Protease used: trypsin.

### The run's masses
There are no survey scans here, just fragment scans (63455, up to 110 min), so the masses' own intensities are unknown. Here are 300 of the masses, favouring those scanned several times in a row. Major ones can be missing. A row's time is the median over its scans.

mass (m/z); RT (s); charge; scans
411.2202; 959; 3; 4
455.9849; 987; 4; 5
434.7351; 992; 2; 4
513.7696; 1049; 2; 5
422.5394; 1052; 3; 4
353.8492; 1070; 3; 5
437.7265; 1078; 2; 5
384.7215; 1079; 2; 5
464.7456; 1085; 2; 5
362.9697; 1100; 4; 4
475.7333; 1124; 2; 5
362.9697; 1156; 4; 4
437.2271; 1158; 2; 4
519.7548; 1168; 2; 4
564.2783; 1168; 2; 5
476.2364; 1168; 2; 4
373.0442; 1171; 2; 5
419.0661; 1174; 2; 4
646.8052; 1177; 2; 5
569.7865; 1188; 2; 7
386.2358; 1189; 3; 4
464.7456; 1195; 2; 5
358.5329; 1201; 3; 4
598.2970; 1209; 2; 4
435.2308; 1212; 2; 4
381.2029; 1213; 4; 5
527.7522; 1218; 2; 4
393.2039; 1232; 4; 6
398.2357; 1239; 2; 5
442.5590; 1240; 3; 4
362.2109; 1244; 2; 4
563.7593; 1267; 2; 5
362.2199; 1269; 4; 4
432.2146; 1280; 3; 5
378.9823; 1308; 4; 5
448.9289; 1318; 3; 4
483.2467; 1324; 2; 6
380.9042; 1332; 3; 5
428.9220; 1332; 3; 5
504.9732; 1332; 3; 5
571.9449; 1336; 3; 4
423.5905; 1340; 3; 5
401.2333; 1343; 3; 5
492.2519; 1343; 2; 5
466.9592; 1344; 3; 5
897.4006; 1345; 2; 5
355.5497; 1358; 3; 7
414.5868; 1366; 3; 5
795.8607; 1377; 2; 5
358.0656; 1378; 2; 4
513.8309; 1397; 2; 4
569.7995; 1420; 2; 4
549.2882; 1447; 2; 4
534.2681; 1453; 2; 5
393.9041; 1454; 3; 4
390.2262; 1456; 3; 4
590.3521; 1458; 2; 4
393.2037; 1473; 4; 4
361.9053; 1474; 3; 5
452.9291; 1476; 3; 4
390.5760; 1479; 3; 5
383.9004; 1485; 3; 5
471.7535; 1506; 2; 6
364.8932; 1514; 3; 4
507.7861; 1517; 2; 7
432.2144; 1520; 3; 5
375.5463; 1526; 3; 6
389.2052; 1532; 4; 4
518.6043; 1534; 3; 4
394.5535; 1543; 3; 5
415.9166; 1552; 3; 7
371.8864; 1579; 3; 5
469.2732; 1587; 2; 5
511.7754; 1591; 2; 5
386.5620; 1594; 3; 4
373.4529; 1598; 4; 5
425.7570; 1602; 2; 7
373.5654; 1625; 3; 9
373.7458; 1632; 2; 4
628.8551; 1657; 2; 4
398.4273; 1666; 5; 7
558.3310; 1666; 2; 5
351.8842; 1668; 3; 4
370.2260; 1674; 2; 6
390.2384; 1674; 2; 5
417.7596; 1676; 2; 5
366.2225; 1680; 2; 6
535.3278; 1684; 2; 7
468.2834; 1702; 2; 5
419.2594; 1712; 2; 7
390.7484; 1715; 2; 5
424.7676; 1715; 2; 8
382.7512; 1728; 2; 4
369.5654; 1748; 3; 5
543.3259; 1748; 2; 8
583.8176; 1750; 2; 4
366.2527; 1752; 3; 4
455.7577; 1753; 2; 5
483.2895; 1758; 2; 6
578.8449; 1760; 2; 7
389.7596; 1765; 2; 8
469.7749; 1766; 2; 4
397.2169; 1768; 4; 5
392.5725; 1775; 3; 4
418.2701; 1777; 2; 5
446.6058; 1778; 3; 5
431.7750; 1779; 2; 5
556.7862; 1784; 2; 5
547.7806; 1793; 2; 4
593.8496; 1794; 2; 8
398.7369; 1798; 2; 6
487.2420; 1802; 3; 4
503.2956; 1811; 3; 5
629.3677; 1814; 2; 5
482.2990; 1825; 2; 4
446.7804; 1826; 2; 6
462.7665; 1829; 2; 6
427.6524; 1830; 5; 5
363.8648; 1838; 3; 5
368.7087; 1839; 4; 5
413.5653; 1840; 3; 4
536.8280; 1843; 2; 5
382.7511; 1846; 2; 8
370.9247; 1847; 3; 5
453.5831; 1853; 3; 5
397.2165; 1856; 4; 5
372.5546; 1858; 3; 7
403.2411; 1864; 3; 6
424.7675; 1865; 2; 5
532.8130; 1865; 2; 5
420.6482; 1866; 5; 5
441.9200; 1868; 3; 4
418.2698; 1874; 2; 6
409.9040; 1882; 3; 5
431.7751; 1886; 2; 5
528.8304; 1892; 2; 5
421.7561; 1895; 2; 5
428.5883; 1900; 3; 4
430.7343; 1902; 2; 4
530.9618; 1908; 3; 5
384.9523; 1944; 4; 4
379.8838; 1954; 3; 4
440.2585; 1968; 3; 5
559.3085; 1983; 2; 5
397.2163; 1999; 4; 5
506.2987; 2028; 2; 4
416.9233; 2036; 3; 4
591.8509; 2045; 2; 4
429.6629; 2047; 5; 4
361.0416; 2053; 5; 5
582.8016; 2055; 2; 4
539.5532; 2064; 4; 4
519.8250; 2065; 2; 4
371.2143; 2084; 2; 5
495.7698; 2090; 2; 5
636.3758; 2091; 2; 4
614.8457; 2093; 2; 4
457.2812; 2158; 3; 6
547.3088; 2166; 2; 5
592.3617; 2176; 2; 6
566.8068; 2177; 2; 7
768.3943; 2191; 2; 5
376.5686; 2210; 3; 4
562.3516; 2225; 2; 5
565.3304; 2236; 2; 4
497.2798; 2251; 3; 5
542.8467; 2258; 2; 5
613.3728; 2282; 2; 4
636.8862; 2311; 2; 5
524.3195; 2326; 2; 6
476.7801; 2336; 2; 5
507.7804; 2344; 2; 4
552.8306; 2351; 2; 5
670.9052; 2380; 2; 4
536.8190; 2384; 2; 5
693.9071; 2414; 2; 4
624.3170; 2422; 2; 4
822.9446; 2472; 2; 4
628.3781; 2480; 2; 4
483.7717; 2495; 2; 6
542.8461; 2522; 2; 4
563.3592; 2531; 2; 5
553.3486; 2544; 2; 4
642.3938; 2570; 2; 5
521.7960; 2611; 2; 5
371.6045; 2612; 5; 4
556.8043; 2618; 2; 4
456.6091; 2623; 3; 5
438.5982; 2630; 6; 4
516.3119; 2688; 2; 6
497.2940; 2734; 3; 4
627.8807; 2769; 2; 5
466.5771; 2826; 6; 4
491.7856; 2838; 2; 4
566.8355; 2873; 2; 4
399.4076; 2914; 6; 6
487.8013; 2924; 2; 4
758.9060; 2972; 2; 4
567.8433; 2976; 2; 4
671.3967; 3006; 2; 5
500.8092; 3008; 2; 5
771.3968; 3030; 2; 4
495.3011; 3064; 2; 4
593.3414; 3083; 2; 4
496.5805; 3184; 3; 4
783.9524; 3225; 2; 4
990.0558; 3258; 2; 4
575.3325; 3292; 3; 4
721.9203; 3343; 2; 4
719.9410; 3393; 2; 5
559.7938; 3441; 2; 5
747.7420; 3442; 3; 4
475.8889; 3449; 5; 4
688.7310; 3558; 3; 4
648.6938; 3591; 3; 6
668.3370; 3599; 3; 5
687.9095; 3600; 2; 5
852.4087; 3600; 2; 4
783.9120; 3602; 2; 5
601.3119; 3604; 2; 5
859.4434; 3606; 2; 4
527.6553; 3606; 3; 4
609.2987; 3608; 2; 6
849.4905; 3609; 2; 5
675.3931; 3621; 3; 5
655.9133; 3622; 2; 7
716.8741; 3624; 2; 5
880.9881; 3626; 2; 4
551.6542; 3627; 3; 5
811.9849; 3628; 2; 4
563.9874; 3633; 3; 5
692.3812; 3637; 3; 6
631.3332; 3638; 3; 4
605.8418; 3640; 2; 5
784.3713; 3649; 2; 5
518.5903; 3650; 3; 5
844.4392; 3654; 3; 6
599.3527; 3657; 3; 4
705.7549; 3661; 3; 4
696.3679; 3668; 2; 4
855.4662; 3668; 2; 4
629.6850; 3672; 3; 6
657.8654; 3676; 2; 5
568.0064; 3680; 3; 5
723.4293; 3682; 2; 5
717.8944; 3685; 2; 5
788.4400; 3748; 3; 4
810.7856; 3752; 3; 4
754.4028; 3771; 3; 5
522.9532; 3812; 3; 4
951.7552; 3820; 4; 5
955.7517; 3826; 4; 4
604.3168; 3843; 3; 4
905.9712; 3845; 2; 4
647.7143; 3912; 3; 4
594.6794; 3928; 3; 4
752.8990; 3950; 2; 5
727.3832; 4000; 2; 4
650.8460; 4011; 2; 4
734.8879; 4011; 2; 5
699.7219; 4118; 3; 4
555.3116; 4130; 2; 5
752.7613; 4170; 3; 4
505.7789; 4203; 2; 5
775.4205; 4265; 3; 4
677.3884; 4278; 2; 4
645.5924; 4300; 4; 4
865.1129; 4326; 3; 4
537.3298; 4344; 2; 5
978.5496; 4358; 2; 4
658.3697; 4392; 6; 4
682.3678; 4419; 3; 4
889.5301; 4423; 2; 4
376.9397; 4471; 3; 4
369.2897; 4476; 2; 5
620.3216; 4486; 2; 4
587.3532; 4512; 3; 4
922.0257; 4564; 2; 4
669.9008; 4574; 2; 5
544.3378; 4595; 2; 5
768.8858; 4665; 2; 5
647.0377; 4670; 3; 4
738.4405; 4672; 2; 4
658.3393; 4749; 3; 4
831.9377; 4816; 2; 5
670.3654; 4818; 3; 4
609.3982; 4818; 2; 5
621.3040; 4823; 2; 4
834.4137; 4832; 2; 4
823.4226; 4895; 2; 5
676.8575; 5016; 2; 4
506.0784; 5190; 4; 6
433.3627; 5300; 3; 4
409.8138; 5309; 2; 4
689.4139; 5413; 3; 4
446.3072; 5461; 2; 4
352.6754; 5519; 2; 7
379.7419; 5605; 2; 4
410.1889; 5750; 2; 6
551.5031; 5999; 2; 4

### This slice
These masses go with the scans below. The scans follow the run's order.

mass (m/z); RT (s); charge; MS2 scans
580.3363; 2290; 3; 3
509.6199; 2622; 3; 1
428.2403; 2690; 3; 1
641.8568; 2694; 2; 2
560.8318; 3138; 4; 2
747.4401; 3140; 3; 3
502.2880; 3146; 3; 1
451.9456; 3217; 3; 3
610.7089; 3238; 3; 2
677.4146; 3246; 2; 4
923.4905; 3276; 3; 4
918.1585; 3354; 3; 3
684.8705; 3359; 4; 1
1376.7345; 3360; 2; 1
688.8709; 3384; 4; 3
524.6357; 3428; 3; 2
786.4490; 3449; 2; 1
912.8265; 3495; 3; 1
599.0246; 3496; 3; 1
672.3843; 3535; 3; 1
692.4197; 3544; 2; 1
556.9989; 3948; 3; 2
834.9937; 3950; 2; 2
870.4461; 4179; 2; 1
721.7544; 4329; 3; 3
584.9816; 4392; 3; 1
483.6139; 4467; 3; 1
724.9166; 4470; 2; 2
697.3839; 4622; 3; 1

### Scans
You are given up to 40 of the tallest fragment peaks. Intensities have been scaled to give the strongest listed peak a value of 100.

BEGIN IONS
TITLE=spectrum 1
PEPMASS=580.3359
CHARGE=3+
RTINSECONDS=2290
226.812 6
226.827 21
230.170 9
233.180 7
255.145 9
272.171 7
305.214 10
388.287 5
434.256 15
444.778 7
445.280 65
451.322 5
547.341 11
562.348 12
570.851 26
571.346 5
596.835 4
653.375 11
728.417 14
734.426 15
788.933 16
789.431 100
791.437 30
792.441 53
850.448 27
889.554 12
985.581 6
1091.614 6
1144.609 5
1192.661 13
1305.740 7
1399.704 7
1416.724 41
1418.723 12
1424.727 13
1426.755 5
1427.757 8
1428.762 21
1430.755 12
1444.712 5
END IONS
Peak identities:
y2 +PR 272.171
y5 +GQK[+304.2071] 889.554
y5²⁺ 445.280
y7 +SD 1091.614
y8 +T 1192.661
y8²⁺ 596.835
y9 +I 1305.740
y9²⁺ 653.375
b1 +[+304.2071]-E 434.256
b2 +I 547.341
b5 +TSD 850.448
b8²⁺ +GQK[+304.2071] 734.426
y2-NH3 255.145
whole tag 305.214
Sequences that fit:
1. [+304.2071]-EITSDGQK[+304.2071]PR | 0.99

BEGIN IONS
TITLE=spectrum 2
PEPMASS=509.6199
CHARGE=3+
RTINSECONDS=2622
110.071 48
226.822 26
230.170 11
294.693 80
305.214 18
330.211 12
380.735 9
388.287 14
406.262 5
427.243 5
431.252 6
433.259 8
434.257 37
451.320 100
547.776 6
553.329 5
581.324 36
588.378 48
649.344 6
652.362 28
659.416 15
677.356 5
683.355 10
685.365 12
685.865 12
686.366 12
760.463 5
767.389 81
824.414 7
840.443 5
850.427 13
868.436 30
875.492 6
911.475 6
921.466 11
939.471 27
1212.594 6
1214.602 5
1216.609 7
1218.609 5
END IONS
Peak identities:
y1 +K[+304.2071] 451.320
y2 +H 588.378
y2²⁺ 294.693
y3 +A 659.416
y3²⁺ 330.211
y4 +T 760.463
y4²⁺ 380.735
y5 +D 875.492
b1 +[+304.2071]-E 434.257
b2 +F 581.324
b3 +A 652.362
b4 +D 767.389
b5 +T 868.436
b6 +A 939.471
b5-H2O 850.427
b6-H2O 921.466
a1 406.262
a2 553.329
a5 840.443
a6 911.475
immonium H 110.071
whole tag 305.214
Sequences that fit:
1. [+304.2071]-EFADTAHK[+304.2071] | 0.99

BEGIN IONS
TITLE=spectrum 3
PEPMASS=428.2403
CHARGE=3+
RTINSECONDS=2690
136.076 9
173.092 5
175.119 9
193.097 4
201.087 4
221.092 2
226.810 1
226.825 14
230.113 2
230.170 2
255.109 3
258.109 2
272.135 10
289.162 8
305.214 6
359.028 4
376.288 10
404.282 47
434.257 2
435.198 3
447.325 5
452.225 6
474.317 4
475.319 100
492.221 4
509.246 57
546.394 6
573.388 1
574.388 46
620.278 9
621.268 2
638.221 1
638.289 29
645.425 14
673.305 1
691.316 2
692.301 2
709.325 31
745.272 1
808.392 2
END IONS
Peak identities:
y1 +R 175.119
y2 +N 289.162
y3 +Y 452.225
y4 +G 509.246
y5 +E 638.289
y6 +A 709.325
y7 +V 808.392
b1 +[+304.2071]-V 404.282
b2 +A 475.319
b3 +V 574.388
b4 +A 645.425
y2-NH3 272.135
y3-NH3 435.198
y4-NH3 492.221
y5-H2O 620.278
y5-NH3 621.268
y6-H2O 691.316
y6-NH3 692.301
a1 376.288
a2 447.325
a3 546.394
internal AE-CO 173.092
internal GY-CO 193.097
internal AE 201.087
internal GY 221.092
internal AEG 258.109
immonium Y 136.076
whole tag 305.214
Sequences that fit:
1. [+304.2071]-VAVAEGYNR | 0.99

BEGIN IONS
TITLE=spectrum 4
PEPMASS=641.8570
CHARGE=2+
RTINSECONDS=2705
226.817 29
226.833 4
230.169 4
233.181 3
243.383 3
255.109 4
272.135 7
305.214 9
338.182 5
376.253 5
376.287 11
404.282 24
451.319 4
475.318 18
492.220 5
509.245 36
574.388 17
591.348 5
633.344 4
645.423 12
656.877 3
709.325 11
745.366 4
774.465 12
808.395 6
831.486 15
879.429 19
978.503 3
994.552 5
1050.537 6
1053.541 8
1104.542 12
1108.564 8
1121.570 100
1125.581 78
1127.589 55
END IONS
Same neutral mass as scan 3, in a different charge state and at about the same time. Recurring here: scan 3's b1, b2, b3, b4, y4, y6 and y7.
Peak identities:
y4 509.245
y6 +AE 709.325
y7 +V 808.395
y8 +A 879.429
b1 +[+304.2071]-V 404.282
b2 +A 475.318
b3 +V 574.388
b4 +A 645.423
b5 +E 774.465
b6 +G 831.486
b7 +Y 994.552
y2-NH3 272.135
y4-NH3 492.220
a1 376.287
precursor-NH3²⁺ 633.344
whole tag 305.214
Sequences that fit:
1. [+304.2071]-VAVAEGYNR | 0.99

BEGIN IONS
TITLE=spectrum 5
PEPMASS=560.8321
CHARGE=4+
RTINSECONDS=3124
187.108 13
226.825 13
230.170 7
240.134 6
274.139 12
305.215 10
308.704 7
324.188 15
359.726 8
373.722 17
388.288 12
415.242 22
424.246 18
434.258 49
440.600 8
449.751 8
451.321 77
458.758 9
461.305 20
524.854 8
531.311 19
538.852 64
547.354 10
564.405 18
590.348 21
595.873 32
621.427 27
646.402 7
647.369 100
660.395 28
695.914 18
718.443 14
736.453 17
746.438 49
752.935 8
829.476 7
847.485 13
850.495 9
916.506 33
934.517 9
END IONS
Peak identities:
y1 +K[+304.2071] 451.321
y2 +L 564.405
y3 +G 621.427
y4 +N[+0.9840] 736.453
y5 +N 850.495
b1 +[+304.2071]-E 434.258
b2 +P 531.311
b4²⁺ +IK[+304.2071] 538.852
b5²⁺ +N 595.873
b6²⁺ +E 660.395
b7²⁺ +A 695.914
b8²⁺ +N 752.935
y4-H2O 718.443
internal K[+304.2071]N 547.354
whole tag 305.215
Sequences that fit:
1. [+304.2071]-EPIK[+304.2071]NEANN[+0.9840]GLK[+304.2071] | 0.99

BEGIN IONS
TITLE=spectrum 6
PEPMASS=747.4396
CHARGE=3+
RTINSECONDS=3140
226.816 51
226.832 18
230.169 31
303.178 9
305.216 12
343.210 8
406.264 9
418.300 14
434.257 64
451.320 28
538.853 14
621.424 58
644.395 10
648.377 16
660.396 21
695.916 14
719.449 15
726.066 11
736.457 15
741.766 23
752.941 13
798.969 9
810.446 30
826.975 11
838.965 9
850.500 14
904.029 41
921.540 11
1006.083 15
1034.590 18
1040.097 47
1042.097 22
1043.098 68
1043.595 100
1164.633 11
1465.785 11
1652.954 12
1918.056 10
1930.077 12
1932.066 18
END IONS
Same neutral mass as scan 5, at another charge and at about the same time. Shared peaks include that scan's b4²⁺, b6²⁺, b7²⁺, b8²⁺, y1, y3, y4 and y5.
Peak identities:
y1 +K[+304.2071] 451.320
y3 +GL 621.424
y4 +N[+0.9840] 736.457
y5 +N 850.500
y6 +A 921.540
y8 +NE 1164.633
y9²⁺ +K[+304.2071] 798.969
y11²⁺ +PI 904.029
b1 +[+304.2071]-E 434.257
b3 +PI 644.395
b4²⁺ +K[+304.2071] 538.853
b6²⁺ +NE 660.396
b7²⁺ +A 695.916
b8²⁺ +N 752.941
b9²⁺ +N[+0.9840] 810.446
b10²⁺ +G 838.965
a1 406.264
precursor-NH3³⁺ 741.766
whole tag 305.216
Sequences that fit:
1. [+304.2071]-EPIK[+304.2071]NEANN[+0.9840]GLK[+304.2071] | 0.99

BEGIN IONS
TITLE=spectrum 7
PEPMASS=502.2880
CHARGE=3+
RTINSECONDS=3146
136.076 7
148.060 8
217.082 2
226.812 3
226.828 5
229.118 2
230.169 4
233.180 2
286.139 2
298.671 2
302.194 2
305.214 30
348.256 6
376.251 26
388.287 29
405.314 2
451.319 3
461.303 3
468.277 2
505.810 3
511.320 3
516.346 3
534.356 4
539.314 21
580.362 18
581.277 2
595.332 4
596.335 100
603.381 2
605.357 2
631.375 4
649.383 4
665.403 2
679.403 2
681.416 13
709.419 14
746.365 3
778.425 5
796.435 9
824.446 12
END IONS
Peak identities:
y1 +E 148.060
y2 +K[+304.2071] 580.362
y3 +T 681.416
y4 +D 796.435
b1 +[+304.2071]-A 376.251
b2 +Y 539.314
b3 +G 596.335
b4 +I 709.419
b5 +D 824.446
b7²⁺ +TK[+304.2071] 679.403
y4-H2O 778.425
a1 348.256
a2 511.320
internal DT 217.082
internal ID 229.118
internal GID 286.139
internal TK[+304.2071]-H2O 516.346
internal TK[+304.2071] 534.356
internal DTK[+304.2071]-H2O 631.375
internal DTK[+304.2071] 649.383
immonium Y 136.076
whole tag 305.214
Sequences that fit:
1. [+304.2071]-AYGIDTK[+304.2071]E | 0.99

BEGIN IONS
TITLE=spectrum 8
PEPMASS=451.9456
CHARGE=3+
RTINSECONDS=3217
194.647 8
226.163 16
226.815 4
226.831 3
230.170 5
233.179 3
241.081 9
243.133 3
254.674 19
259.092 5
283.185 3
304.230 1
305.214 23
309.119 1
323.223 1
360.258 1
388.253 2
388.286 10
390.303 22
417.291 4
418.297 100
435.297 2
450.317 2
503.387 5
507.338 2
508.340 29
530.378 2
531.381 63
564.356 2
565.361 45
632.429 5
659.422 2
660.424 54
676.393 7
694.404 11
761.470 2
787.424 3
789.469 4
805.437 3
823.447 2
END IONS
Peak identities:
y1²⁺ +K[+304.2071] 226.163
y2 +G 508.340
y2²⁺ 254.674
y3 +G 565.361
y3²⁺ 283.185
y4 +E 694.404
y5 +E 823.447
b1 +[+304.2071]-I 418.297
b2 +I 531.381
b3 +E 660.424
b4 +E 789.469
y4-H2O 676.393
y5-H2O 805.437
a1 390.303
a2 503.387
a3 632.429
a4 761.470
internal EE-H2O 241.081
internal IE 243.133
internal EE 259.092
whole tag 305.214
Sequences that fit:
1. [+304.2071]-IIEEGGK[+304.2071] | 0.99

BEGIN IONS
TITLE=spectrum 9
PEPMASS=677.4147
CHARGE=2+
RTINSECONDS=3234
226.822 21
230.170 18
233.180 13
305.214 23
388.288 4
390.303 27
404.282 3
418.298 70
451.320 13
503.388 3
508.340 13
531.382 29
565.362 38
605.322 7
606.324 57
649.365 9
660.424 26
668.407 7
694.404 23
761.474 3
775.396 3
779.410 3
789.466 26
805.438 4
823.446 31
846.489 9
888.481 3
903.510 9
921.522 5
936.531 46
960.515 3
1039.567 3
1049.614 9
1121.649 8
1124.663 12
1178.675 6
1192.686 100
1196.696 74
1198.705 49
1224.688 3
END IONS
Same neutral mass as scan 8, in a different charge state and at about the same time. The peaks in common include that scan's b1, b2, b3, b4, y2, y3, y4 and y5.
Peak identities:
y1 +K[+304.2071] 451.320
y2 +G 508.340
y3 +G 565.362
y4 +E 694.404
y5 +E 823.446
y6 +I 936.531
b1 +[+304.2071]-I 418.298
b2 +I 531.382
b3 +E 660.424
b4 +E 789.466
b5 +G 846.489
b6 +G 903.510
y5-H2O 805.438
a1 390.303
a2 503.388
a4 761.474
precursor-H2O²⁺ 668.407
whole tag 305.214
Sequences that fit:
1. [+304.2071]-IIEEGGK[+304.2071] | 0.99

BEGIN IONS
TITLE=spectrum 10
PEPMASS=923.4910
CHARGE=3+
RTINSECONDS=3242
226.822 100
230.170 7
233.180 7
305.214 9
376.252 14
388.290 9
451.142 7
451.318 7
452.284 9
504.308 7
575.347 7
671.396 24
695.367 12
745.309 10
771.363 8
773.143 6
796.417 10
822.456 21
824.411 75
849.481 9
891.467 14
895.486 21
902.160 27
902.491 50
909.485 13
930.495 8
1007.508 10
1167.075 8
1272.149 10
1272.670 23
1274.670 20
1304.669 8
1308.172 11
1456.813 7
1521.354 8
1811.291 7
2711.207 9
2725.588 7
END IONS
Peak identities:
y1 +K[+304.2071] 451.318
y4 +P[+15.9949]EE 822.456
y5 +S 909.485
y6²⁺ +K[+304.2071] 671.396
y7 +D 1456.813
y9²⁺ +QI 849.481
b1 +[+304.2071]-A 376.252
b2 +Q 504.308
b3 +A 575.347
b11²⁺ 930.495
y5-H2O 891.467
b7-CH4SO 1007.508
precursor-CH4SO³⁺ 902.160
whole tag 305.214
precursor-CH4SO³⁺ M+1 902.491
Sequences that fit:
1. [+304.2071]-AQAM[+15.9949]AYDQIDK[+304.2071]SP[+15.9949]EEK[+304.2071] | 0.70

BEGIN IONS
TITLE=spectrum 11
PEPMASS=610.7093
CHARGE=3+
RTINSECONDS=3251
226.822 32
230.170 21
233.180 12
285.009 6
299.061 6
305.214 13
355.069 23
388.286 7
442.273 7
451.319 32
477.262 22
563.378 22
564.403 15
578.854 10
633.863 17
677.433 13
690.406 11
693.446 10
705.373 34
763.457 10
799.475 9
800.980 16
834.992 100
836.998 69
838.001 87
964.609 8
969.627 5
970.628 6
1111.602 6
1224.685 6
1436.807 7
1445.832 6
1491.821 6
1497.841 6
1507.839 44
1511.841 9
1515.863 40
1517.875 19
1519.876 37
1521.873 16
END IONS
Peak identities:
y1 +K[+304.2071] 451.319
y2 +I 564.403
y3 +E 693.446
y4²⁺ +K[+304.2071] 563.378
y6²⁺ +LD 677.433
b2 +[+304.2071]-GD 477.262
b4 +LD 705.373
b6²⁺ +K[+304.2071]E 633.863
b7²⁺ +I 690.406
whole tag 305.214
Sequences that fit:
1. [+304.2071]-GDLDK[+304.2071]EIK[+304.2071] | 0.99

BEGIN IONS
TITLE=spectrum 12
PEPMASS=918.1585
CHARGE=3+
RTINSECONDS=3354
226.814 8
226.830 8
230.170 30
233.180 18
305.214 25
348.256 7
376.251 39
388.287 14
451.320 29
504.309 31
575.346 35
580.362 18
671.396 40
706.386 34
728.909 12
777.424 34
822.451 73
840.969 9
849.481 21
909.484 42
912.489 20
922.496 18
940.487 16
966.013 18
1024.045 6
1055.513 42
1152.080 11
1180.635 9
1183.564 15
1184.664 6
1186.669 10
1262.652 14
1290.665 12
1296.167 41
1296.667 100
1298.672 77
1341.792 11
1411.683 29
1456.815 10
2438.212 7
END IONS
Peak identities:
y1 +K[+304.2071] 451.320
y2 +E 580.362
y4 +P[+15.9949]E 822.451
y5 +S 909.484
y6 +K[+304.2071] 1341.792
y6²⁺ 671.396
y7 +D 1456.815
y7²⁺ 728.909
y9²⁺ +QI 849.481
y12²⁺ +AYD 1024.045
b1 +[+304.2071]-A 376.251
b2 +Q 504.309
b3 +A 575.346
b4 +M 706.386
b5 +A 777.424
b6 +Y 940.487
b7 +D 1055.513
b8 +Q 1183.564
b9 +I 1296.667
b10 +D 1411.683
b11²⁺ +K[+304.2071] 922.496
b12²⁺ +S 966.013
y9-NH3²⁺ 840.969
a1 348.256
precursor-NH3³⁺ 912.489
whole tag 305.214
Sequences that fit:
1. [+304.2071]-AQAMAYDQIDK[+304.2071]SP[+15.9949]EEK[+304.2071] | 0.99

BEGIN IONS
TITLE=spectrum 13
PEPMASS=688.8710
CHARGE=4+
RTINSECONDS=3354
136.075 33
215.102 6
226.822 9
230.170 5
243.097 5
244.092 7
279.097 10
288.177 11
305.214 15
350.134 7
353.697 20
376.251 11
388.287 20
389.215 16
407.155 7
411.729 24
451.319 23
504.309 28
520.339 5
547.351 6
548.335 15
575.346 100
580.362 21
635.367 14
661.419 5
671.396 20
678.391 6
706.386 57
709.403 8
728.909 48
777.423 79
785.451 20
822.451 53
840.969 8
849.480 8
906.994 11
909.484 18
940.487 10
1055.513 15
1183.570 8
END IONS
The same neutral mass as scan 12, in a different charge state and at about the same time. The peaks in common include scan 12's b8, y1, y2, y4, y5, y6²⁺, y7²⁺ and y9²⁺.
Peak identities:
y1 +K[+304.2071] 451.319
y2 +E 580.362
y3 +E 709.403
y4 +P[+15.9949] 822.451
y4²⁺ 411.729
y5 +S 909.484
y6²⁺ +K[+304.2071] 671.396
y7²⁺ +D 728.909
y8²⁺ +I 785.451
y9²⁺ +Q 849.480
y10²⁺ +D 906.994
b1 +[+304.2071]-A 376.251
b2 +Q 504.309
b3 +A 575.346
b4 +M 706.386
b5 +A 777.423
b6 +Y 940.487
b7 +D 1055.513
b8 +Q 1183.570
y9-NH3²⁺ 840.969
a3 547.351
a4 678.391
internal P[+15.9949]E-CO 215.102
internal P[+15.9949]E 243.097
internal DQ 244.092
internal YD 279.097
internal AYD 350.134
internal YDQ 407.155
internal K[+304.2071]S 520.339
internal DK[+304.2071] 548.335
internal DK[+304.2071]S 635.367
internal IDK[+304.2071] 661.419
immonium Y 136.075
whole tag 305.214
Sequences that fit:
1. [+304.2071]-AQAMAYDQIDK[+304.2071]SP[+15.9949]EEK[+304.2071] | 0.99

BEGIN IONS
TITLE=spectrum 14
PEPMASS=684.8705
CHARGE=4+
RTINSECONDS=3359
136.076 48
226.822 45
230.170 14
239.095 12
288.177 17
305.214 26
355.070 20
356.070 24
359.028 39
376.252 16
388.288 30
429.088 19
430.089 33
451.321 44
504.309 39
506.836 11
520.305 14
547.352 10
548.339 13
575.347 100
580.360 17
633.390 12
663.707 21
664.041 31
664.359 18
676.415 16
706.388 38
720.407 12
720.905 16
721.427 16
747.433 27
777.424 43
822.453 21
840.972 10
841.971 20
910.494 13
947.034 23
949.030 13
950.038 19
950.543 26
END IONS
Compared with scan 12, this peptide measures about 16.00 Da lighter. Shared peaks include scan 12's b1, b2, b3, b4, b5, y1 and y2. Moved by the same mass, divided by the ion's charge: that scan's y7²⁺ to 720.905.
Peak identities:
y1 +K[+304.2071] 451.321
y2 +E 580.360
y7²⁺ 720.905
b1 +[+304.2071]-A 376.252
b2 +Q 504.309
b3 +A 575.347
b4 +M 706.388
b5 +A 777.424
a3 547.352
immonium Y 136.076
whole tag 305.214
Sequences that fit:
1. [+304.2071]-AQAMAYDQIDK[+304.2071]SPEEK[+304.2071] | 0.99

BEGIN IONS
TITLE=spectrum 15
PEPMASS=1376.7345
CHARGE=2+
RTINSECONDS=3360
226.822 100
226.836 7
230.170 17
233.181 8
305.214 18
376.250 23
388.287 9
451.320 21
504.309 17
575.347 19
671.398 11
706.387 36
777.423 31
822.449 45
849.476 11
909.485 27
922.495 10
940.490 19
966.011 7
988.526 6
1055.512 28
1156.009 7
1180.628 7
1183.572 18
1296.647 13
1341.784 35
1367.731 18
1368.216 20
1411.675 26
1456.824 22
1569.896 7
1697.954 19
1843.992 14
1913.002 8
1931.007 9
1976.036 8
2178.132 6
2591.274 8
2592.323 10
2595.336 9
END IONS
The same neutral mass as scan 13, in a different charge state and at about the same time. Shared peaks include that scan's b5, b6, b7, b8, y1, y4, y5 and y9²⁺.
Peak identities:
y1 +K[+304.2071] 451.320
y4 +P[+15.9949]EE 822.449
y5 +S 909.485
y6 +K[+304.2071] 1341.784
y7 +D 1456.824
y8 +I 1569.896
y9 +Q 1697.954
y9²⁺ 849.476
y11 +YD 1976.036
y11²⁺ 988.526
y13 +MA 2178.132
b1 +[+304.2071]-A 376.250
b2 +Q 504.309
b3 +A 575.347
b4 +M 706.387
b5 +A 777.423
b6 +Y 940.490
b7 +D 1055.512
b8 +Q 1183.572
b9 +I 1296.647
b10 +D 1411.675
b11 +K[+304.2071] 1843.992
b11²⁺ 922.495
b12 +S 1931.007
b12²⁺ 966.011
b12-H2O 1913.002
precursor-H2O²⁺ 1367.731
precursor-NH3²⁺ 1368.216
whole tag 305.214
Sequences that fit:
1. [+304.2071]-AQAMAYDQIDK[+304.2071]SP[+15.9949]EEK[+304.2071] | 0.70

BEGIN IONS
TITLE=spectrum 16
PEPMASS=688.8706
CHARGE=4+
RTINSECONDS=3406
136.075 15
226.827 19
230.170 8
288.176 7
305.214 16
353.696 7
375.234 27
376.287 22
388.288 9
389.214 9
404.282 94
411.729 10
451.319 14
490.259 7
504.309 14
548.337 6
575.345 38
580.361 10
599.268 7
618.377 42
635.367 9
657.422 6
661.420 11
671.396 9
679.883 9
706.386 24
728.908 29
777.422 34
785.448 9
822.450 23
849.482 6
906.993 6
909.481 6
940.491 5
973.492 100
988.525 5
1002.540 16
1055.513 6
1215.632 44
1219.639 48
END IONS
Same neutral mass as scan 12, at another charge. The peaks in common include that scan's b7, y1, y2, y4, y5, y6²⁺, y7²⁺ and y9²⁺.
Peak identities:
y1 +K[+304.2071] 451.319
y2 +E 580.361
y4 +P[+15.9949]E 822.450
y4²⁺ 411.729
y5 +S 909.481
y6²⁺ +K[+304.2071] 671.396
y7²⁺ +D 728.908
y8²⁺ +I 785.448
y9²⁺ +Q 849.482
y10²⁺ +D 906.993
y11²⁺ +Y 988.525
b2 +[+304.2071]-AQ 504.309
b3 +A 575.345
b4 +M 706.386
b5 +A 777.422
b6 +Y 940.491
b7 +D 1055.513
internal DK[+304.2071]S 635.367
internal IDK[+304.2071] 661.420
immonium Y 136.075
whole tag 305.214
Sequences that fit:
1. [+304.2071]-AQAMAYDQIDK[+304.2071]SP[+15.9949]EEK[+304.2071] | 0.75

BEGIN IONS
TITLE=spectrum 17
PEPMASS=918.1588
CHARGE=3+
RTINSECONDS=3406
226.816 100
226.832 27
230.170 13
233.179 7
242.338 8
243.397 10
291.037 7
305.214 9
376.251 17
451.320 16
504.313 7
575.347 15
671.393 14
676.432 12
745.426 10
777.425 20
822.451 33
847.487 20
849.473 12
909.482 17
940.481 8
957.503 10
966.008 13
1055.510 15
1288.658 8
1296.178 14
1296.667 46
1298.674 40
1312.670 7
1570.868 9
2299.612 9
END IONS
Same neutral mass as scan 13, at another charge. The peaks in common include scan 13's b5, b6, b7, y1, y4, y5, y6²⁺ and y9²⁺.
Peak identities:
y1 +K[+304.2071] 451.320
y4 +P[+15.9949]EE 822.451
y5 +S 909.482
y6²⁺ +K[+304.2071] 671.393
y9²⁺ +QID 849.473
b1 +[+304.2071]-A 376.251
b2 +Q 504.313
b3 +A 575.347
b5 +MA 777.425
b6 +Y 940.481
b7 +D 1055.510
b9 +QI 1296.667
b12²⁺ +DK[+304.2071]S 966.008
b12-NH3²⁺ 957.503
whole tag 305.214
Sequences that fit:
1. [+304.2071]-AQAMAYDQIDK[+304.2071]SP[+15.9949]EEK[+304.2071] | 0.70

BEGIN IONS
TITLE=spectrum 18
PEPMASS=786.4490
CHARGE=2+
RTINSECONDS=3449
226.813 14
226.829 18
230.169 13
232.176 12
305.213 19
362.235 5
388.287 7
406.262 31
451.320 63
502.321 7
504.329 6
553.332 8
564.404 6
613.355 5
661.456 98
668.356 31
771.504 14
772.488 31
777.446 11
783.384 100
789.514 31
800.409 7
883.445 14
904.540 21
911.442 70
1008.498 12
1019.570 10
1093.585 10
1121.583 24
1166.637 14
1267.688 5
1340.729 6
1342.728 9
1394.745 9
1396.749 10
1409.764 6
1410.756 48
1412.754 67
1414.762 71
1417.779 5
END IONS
Peak identities:
y1 +K[+304.2071] 451.320
y2 +I 564.404
y3 +P 661.456
y4 +Q 789.514
y5 +D 904.540
y6 +D 1019.570
y7 +F 1166.637
b1 +[+304.2071]-T 406.262
b2 +F 553.332
b3 +D 668.356
b4 +D 783.384
b5 +Q 911.442
b6 +P 1008.498
b7 +I 1121.583
y4-H2O 771.504
y4-NH3 772.488
a5 883.445
a7 1093.585
precursor-H2O²⁺ 777.446
whole tag 305.213
Sequences that fit:
1. [+304.2071]-TFDDQPIK[+304.2071] | 0.99

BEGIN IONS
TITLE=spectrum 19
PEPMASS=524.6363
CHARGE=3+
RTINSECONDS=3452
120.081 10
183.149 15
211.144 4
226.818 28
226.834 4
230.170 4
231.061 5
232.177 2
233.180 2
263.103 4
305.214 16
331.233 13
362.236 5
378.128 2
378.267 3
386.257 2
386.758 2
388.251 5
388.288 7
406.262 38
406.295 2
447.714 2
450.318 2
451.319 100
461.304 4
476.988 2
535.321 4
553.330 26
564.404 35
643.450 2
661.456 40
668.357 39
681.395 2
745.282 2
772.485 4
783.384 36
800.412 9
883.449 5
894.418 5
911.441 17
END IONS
The same neutral mass as scan 18, in a different charge state and at about the same time. Shared peaks include scan 18's b1, b2, b3, b4, b5, y1, y2 and y3.
Peak identities:
y1 +K[+304.2071] 451.319
y2 +I 564.404
y3 +P 661.456
y3²⁺ 331.233
b1 +[+304.2071]-T 406.262
b2 +F 553.330
b3 +D 668.357
b4 +D 783.384
b5 +Q 911.441
y3-H2O 643.450
y4-NH3 772.485
b2-H2O 535.321
b5-NH3 894.418
a1 378.267
a5 883.449
internal PI-CO 183.149
internal PI 211.144
internal DD 231.061
internal FD 263.103
internal FDD 378.128
immonium F 120.081
whole tag 305.214
Sequences that fit:
1. [+304.2071]-TFDDQPIK[+304.2071] | 0.99

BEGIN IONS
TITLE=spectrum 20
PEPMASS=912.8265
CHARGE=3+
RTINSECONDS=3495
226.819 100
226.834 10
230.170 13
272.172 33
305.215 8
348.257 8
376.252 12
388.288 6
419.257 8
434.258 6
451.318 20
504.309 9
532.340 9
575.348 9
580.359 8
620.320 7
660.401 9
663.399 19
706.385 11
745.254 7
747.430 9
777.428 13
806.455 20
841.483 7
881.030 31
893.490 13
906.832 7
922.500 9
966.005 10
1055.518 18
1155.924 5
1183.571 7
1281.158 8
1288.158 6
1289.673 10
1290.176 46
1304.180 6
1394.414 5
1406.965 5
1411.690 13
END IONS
The same neutral mass as scan 14, at another charge, but 2 min later. Recurring here: scan 14's b1, b2, b3, b4, b5, y1 and y2.
Peak identities:
y1 +K[+304.2071] 451.318
y2 +E 580.359
y4 +PE 806.455
y5 +S 893.490
y6²⁺ +K[+304.2071] 663.399
y9²⁺ +QID 841.483
b1 +[+304.2071]-A 376.252
b2 +Q 504.309
b3 +A 575.348
b4 +M 706.385
b5 +A 777.428
b7 +YD 1055.518
b8 +Q 1183.571
b10 +ID 1411.690
b11²⁺ +K[+304.2071] 922.500
b12²⁺ +S 966.005
a1 348.257
precursor-H2O³⁺ 906.832
whole tag 305.215
Sequences that fit:
1. [+304.2071]-AQAMAYDQIDK[+304.2071]SPEEK[+304.2071] | 0.99

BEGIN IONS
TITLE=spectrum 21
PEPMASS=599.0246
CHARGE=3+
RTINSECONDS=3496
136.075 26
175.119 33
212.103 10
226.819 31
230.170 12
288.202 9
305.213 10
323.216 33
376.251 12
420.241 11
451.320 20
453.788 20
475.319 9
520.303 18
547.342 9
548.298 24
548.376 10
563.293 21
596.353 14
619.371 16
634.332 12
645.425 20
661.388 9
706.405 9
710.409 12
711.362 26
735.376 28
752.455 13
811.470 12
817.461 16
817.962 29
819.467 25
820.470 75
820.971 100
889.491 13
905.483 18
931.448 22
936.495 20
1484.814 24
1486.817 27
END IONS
Peak identities:
y1 +R 175.119
y5²⁺ 453.788
y8²⁺ +GLD 596.353
y10²⁺ +VE 710.409
b1 +[+304.2071]-A 376.251
b2 +V 475.319
b4 +EG 661.388
b6 +LD 889.491
whole tag 305.213
Sequences that fit:
1. [+304.2071]-AVEGLDK[+304.2071]AIDR | 0.90

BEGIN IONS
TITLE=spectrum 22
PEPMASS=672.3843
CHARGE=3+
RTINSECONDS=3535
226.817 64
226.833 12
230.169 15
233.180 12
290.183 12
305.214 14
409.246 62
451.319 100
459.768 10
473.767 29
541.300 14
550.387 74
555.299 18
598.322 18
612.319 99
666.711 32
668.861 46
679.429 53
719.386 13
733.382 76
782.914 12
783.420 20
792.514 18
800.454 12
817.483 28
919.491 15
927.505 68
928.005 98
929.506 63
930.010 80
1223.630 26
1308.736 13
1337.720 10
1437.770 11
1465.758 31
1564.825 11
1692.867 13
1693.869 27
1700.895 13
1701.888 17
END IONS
Peak identities:
y1 +K[+304.2071] 451.319
y2 +V 550.387
y3 +E 679.429
y4 +L 792.514
b4 817.483
b4²⁺ 409.246
b5²⁺ +E 473.767
b6²⁺ +Y 555.299
b7 +N 1223.630
b7²⁺ 612.319
b8²⁺ +L 668.861
b9 +E 1465.758
b9²⁺ 733.382
b10 +V 1564.825
b10²⁺ 782.914
b4-NH3 800.454
b5-NH3 929.506
a9 1437.770
precursor-NH3³⁺ 666.711
whole tag 305.214
b10²⁺ M+1 783.420
Sequences that fit:
1. [+304.2071]-RLQDEYNLEVK[+304.2071] | 0.99

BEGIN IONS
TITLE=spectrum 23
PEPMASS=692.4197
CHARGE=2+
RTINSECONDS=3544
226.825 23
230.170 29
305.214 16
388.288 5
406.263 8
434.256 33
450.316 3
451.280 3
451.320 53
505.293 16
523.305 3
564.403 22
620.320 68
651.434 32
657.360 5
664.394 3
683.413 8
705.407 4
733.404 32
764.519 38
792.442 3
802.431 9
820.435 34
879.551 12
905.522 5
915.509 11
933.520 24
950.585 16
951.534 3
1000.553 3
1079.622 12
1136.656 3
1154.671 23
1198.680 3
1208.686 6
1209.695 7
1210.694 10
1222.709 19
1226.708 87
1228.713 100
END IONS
Peak identities:
y1 +K[+304.2071] 451.320
y2 +L 564.403
y3 +S 651.434
y4 +L 764.519
y5 +D 879.551
y6 +A 950.585
b1 +[+304.2071]-E 434.256
b2 +A 505.293
b3 +D 620.320
b4 +L 733.404
b5 +S 820.435
b6 +L 933.520
b5-H2O 802.431
b6-H2O 915.509
a1 406.263
a4 705.407
a5 792.442
a6 905.522
precursor-H2O²⁺ 683.413
whole tag 305.214
Sequences that fit:
1. [+304.2071]-EADLSLK[+304.2071] | 0.99

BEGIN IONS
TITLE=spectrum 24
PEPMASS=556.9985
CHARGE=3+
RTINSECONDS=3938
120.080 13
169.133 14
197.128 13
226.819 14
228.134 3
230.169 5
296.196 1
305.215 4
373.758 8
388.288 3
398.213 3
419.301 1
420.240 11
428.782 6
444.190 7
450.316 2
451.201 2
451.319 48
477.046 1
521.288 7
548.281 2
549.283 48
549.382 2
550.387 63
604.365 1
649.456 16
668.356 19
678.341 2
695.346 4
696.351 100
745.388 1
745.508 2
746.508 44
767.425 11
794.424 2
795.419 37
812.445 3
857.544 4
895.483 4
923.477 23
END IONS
Peak identities:
y1 +K[+304.2071] 451.319
y2 +V 550.387
y3 +V 649.456
y4 +P 746.508
y4²⁺ 373.758
b1 +[+304.2071]-D 420.240
b2 +Q[+0.9840] 549.283
b3 +F 696.351
b4 +V 795.419
b5 +Q 923.477
y5-NH3 857.544
b3-H2O 678.341
a2 521.288
a3 668.356
a4 767.425
a5 895.483
internal PV-CO 169.133
internal PV 197.128
internal VQ 228.134
internal PVV 296.196
immonium F 120.080
whole tag 305.215
Sequences that fit:
1. [+304.2071]-DQ[+0.9840]FVQPVVK[+304.2071] | 0.99

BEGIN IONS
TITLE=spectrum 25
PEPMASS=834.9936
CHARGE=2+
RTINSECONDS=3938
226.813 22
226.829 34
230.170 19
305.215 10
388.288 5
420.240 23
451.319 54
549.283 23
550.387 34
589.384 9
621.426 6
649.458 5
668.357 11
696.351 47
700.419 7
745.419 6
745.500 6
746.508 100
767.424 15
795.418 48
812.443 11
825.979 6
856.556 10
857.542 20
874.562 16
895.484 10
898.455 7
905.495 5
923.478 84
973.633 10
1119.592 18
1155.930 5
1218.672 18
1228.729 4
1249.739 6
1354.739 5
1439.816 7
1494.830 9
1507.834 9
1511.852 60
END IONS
Same neutral mass as scan 24, at another charge and at about the same time. Recurring here: scan 24's b2, b3, b4, b5, y1, y2, y3 and y4.
Peak identities:
y1 +K[+304.2071] 451.319
y2 +V 550.387
y3 +V 649.458
y4 +P 746.508
y5 +Q 874.562
y6 +V 973.633
y8 +Q[+0.9840]F 1249.739
b1 +[+304.2071]-D 420.240
b2 +Q[+0.9840] 549.283
b3 +F 696.351
b4 +V 795.418
b5 +Q 923.478
b7 +PV 1119.592
b8 +V 1218.672
y5-NH3 857.542
a3 668.357
a4 767.424
a5 895.484
whole tag 305.215
Sequences that fit:
1. [+304.2071]-DQ[+0.9840]FVQPVVK[+304.2071] | 0.99

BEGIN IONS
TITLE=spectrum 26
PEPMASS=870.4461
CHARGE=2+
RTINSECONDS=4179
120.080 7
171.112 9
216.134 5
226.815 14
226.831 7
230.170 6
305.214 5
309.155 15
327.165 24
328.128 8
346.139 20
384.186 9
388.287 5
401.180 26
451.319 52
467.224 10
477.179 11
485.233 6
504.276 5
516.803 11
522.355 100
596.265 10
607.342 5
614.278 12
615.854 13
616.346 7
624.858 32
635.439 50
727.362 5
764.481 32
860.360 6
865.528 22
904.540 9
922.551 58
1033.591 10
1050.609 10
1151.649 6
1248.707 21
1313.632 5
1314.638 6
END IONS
Peak identities: -
Sequences that fit: no peptide assigned

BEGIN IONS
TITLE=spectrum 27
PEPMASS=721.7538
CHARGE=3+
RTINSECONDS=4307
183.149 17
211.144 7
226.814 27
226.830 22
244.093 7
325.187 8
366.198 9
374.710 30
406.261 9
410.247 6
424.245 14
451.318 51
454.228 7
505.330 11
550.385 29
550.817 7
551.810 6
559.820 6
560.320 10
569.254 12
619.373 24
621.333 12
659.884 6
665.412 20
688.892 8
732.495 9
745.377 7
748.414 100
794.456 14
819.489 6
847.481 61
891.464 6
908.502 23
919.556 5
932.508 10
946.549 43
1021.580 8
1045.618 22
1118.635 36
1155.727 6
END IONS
Peak identities:
y1 +K[+304.2071] 451.318
y2 +V 550.385
y3 +D 665.412
y5 +DQ 908.502
y6 +I 1021.580
y7 +P 1118.635
y7²⁺ 559.820
b1 +[+304.2071]-T 406.261
b2 +V 505.330
b3 +N 619.373
b4 +E 748.414
b5 +V 847.481
b6 +V 946.549
b7 +V 1045.618
y5-NH3 891.464
y7-H2O²⁺ 550.817
a5 819.489
internal PI-CO 183.149
internal PI 211.144
internal NE 244.093
internal PIDQ 454.228
internal PIDQD 569.254
Sequences that fit:
1. [+304.2071]-TVNEVVVPIDQDVK[+304.2071] | 0.99

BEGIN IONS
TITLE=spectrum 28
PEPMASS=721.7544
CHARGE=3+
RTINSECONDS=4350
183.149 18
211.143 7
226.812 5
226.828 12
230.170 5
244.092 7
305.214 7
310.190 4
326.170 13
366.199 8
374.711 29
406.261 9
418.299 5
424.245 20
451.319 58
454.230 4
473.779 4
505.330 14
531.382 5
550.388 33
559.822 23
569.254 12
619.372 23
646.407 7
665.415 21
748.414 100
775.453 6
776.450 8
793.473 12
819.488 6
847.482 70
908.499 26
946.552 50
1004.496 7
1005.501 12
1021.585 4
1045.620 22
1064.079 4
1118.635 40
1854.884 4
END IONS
The same precursor as scan 27. The peaks in common include scan 27's b7, y1, y2, y3, y5, y6, y7 and y7²⁺.
Peak identities:
y1 +K[+304.2071] 451.319
y2 +V 550.388
y3 +D 665.415
y4 +Q 793.473
y5 +D 908.499
y6 +I 1021.585
y7 +P 1118.635
y7²⁺ 559.822
b1 +[+304.2071]-T 406.261
b2 +V 505.330
b3 +N 619.372
b4 +E 748.414
b5 +V 847.482
b6 +V 946.552
b7 +V 1045.620
y4-NH3 776.450
a5 819.488
internal PI-CO 183.149
internal PI 211.143
internal NE 244.092
internal PID 326.170
internal PIDQ 454.230
internal PIDQD 569.254
whole tag 305.214
Sequences that fit:
1. [+304.2071]-TVNEVVVPIDQDVK[+304.2071] | 0.99

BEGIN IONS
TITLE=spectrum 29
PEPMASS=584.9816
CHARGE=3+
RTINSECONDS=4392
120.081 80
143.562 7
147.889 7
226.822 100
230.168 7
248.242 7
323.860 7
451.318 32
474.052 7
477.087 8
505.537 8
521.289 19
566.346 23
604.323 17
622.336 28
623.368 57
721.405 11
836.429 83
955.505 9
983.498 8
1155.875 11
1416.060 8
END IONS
Peak identities:
y1 +K[+304.2071] 451.318
y2 +D 566.346
y3 +G 623.368
b2 +[+304.2071]-SE 521.289
b3 +T 622.336
b4 +V 721.405
b5 +D 836.429
b6 +F 983.498
b3-H2O 604.323
a6 955.505
immonium F 120.081
Sequences that fit:
1. [+304.2071]-SETVDFFGDK[+304.2071] | 0.99

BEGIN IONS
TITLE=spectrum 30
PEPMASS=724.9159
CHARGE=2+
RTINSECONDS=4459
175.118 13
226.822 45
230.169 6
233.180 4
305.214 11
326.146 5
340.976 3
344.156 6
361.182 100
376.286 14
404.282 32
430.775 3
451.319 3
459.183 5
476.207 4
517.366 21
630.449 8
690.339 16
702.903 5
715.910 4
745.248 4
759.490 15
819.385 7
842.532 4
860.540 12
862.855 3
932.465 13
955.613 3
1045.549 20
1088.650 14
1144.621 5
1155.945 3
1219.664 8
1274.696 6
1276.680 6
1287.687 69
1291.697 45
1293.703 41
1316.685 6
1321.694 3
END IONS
Peak identities:
y1 +R 175.118
y3 +GE 361.182
y4 +D 476.207
y6 +TL 690.339
y7 +E 819.385
y8 +I 932.465
y9 +I 1045.549
b1 +[+304.2071]-V 404.282
b2 +I 517.366
b3 +I 630.449
b4 +E 759.490
b5 +T 860.540
b7 +LD 1088.650
y3-NH3 344.156
y4-NH3 459.183
b5-H2O 842.532
b6-H2O 955.613
a1 376.286
precursor-H2O²⁺ 715.910
whole tag 305.214
Sequences that fit:
1. [+304.2071]-VIIETLDGER | 0.99

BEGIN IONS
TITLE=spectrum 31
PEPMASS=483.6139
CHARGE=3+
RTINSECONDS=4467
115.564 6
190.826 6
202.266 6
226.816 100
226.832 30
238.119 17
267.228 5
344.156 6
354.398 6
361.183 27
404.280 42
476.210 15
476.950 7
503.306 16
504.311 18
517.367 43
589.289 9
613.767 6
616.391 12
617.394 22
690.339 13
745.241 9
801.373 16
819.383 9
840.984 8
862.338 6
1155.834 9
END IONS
The same neutral mass as scan 30, at another charge and at about the same time. The peaks in common include that scan's b1, b2, y3, y4, y6 and y7.
Peak identities:
y3 +GER 361.183
y4 +D 476.210
y5 +L 589.289
y6 +T 690.339
y7 +E 819.383
b1 +[+304.2071]-V 404.280
b2 +I 517.367
y3-NH3 344.156
y7-H2O 801.373
Sequences that fit:
1. [+304.2071]-VIIETLDGER | 0.99

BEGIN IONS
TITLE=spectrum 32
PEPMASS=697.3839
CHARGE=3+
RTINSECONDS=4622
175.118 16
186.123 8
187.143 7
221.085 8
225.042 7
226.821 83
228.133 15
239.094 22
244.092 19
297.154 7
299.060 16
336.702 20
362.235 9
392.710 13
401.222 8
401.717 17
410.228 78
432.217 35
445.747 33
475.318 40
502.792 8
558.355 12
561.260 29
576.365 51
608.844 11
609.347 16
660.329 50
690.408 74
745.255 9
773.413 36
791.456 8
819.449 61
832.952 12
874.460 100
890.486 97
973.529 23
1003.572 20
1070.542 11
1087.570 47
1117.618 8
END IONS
Peak identities:
y1 +R 175.118
y4 +AGE 432.217
y5 +E 561.260
y6 +V 660.329
y7 +L 773.413
y8 +T 874.460
y9 +V 973.529
y10 +N 1087.570
b1 +[+304.2071]-G 362.235
b2 +L 475.318
b3 +T 576.365
b4 +N 690.408
b5 +E 819.449
b6 +A 890.486
b7 +L 1003.572
b8 +N 1117.618
y10-NH3 1070.542
b3-H2O 558.355
a5 791.456
internal LN 228.133
internal NE 244.092
Sequences that fit:
1. [+304.2071]-GLTNEALNVTLVEAGER | 0.99

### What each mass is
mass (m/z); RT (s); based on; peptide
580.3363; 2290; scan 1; [+304.2071]-EITSDGQK[+304.2071]PR
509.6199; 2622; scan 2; [+304.2071]-EFADTAHK[+304.2071]
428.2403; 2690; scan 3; [+304.2071]-VAVAEGYNR
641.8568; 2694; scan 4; [+304.2071]-VAVAEGYNR
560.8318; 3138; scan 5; [+304.2071]-EPIK[+304.2071]NEANN[+0.9840]GLK[+304.2071]
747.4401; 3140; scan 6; [+304.2071]-EPIK[+304.2071]NEANN[+0.9840]GLK[+304.2071]
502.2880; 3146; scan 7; [+304.2071]-AYGIDTK[+304.2071]E
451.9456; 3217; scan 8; [+304.2071]-IIEEGGK[+304.2071]
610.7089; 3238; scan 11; [+304.2071]-GDLDK[+304.2071]EIK[+304.2071]
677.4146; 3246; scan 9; [+304.2071]-IIEEGGK[+304.2071]
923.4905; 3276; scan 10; [+304.2071]-AQAM[+15.9949]AYDQIDK[+304.2071]SP[+15.9949]EEK[+304.2071] (uncertain)
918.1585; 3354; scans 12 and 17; [+304.2071]-AQAMAYDQIDK[+304.2071]SP[+15.9949]EEK[+304.2071]
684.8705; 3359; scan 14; [+304.2071]-AQAMAYDQIDK[+304.2071]SPEEK[+304.2071]
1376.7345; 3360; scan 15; [+304.2071]-AQAMAYDQIDK[+304.2071]SP[+15.9949]EEK[+304.2071] (uncertain)
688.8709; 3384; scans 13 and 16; [+304.2071]-AQAMAYDQIDK[+304.2071]SP[+15.9949]EEK[+304.2071]
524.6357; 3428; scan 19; [+304.2071]-TFDDQPIK[+304.2071]
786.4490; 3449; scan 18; [+304.2071]-TFDDQPIK[+304.2071]
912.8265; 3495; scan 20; [+304.2071]-AQAMAYDQIDK[+304.2071]SPEEK[+304.2071]
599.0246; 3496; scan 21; [+304.2071]-AVEGLDK[+304.2071]AIDR
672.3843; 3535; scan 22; [+304.2071]-RLQDEYNLEVK[+304.2071]
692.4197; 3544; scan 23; [+304.2071]-EADLSLK[+304.2071]
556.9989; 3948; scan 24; [+304.2071]-DQ[+0.9840]FVQPVVK[+304.2071]
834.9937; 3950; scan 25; [+304.2071]-DQ[+0.9840]FVQPVVK[+304.2071]
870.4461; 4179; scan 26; unknown
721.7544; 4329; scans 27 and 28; [+304.2071]-TVNEVVVPIDQDVK[+304.2071]
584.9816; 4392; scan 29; [+304.2071]-SETVDFFGDK[+304.2071]
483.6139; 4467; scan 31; [+304.2071]-VIIETLDGER
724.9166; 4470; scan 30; [+304.2071]-VIIETLDGER
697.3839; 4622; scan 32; [+304.2071]-GLTNEALNVTLVEAGER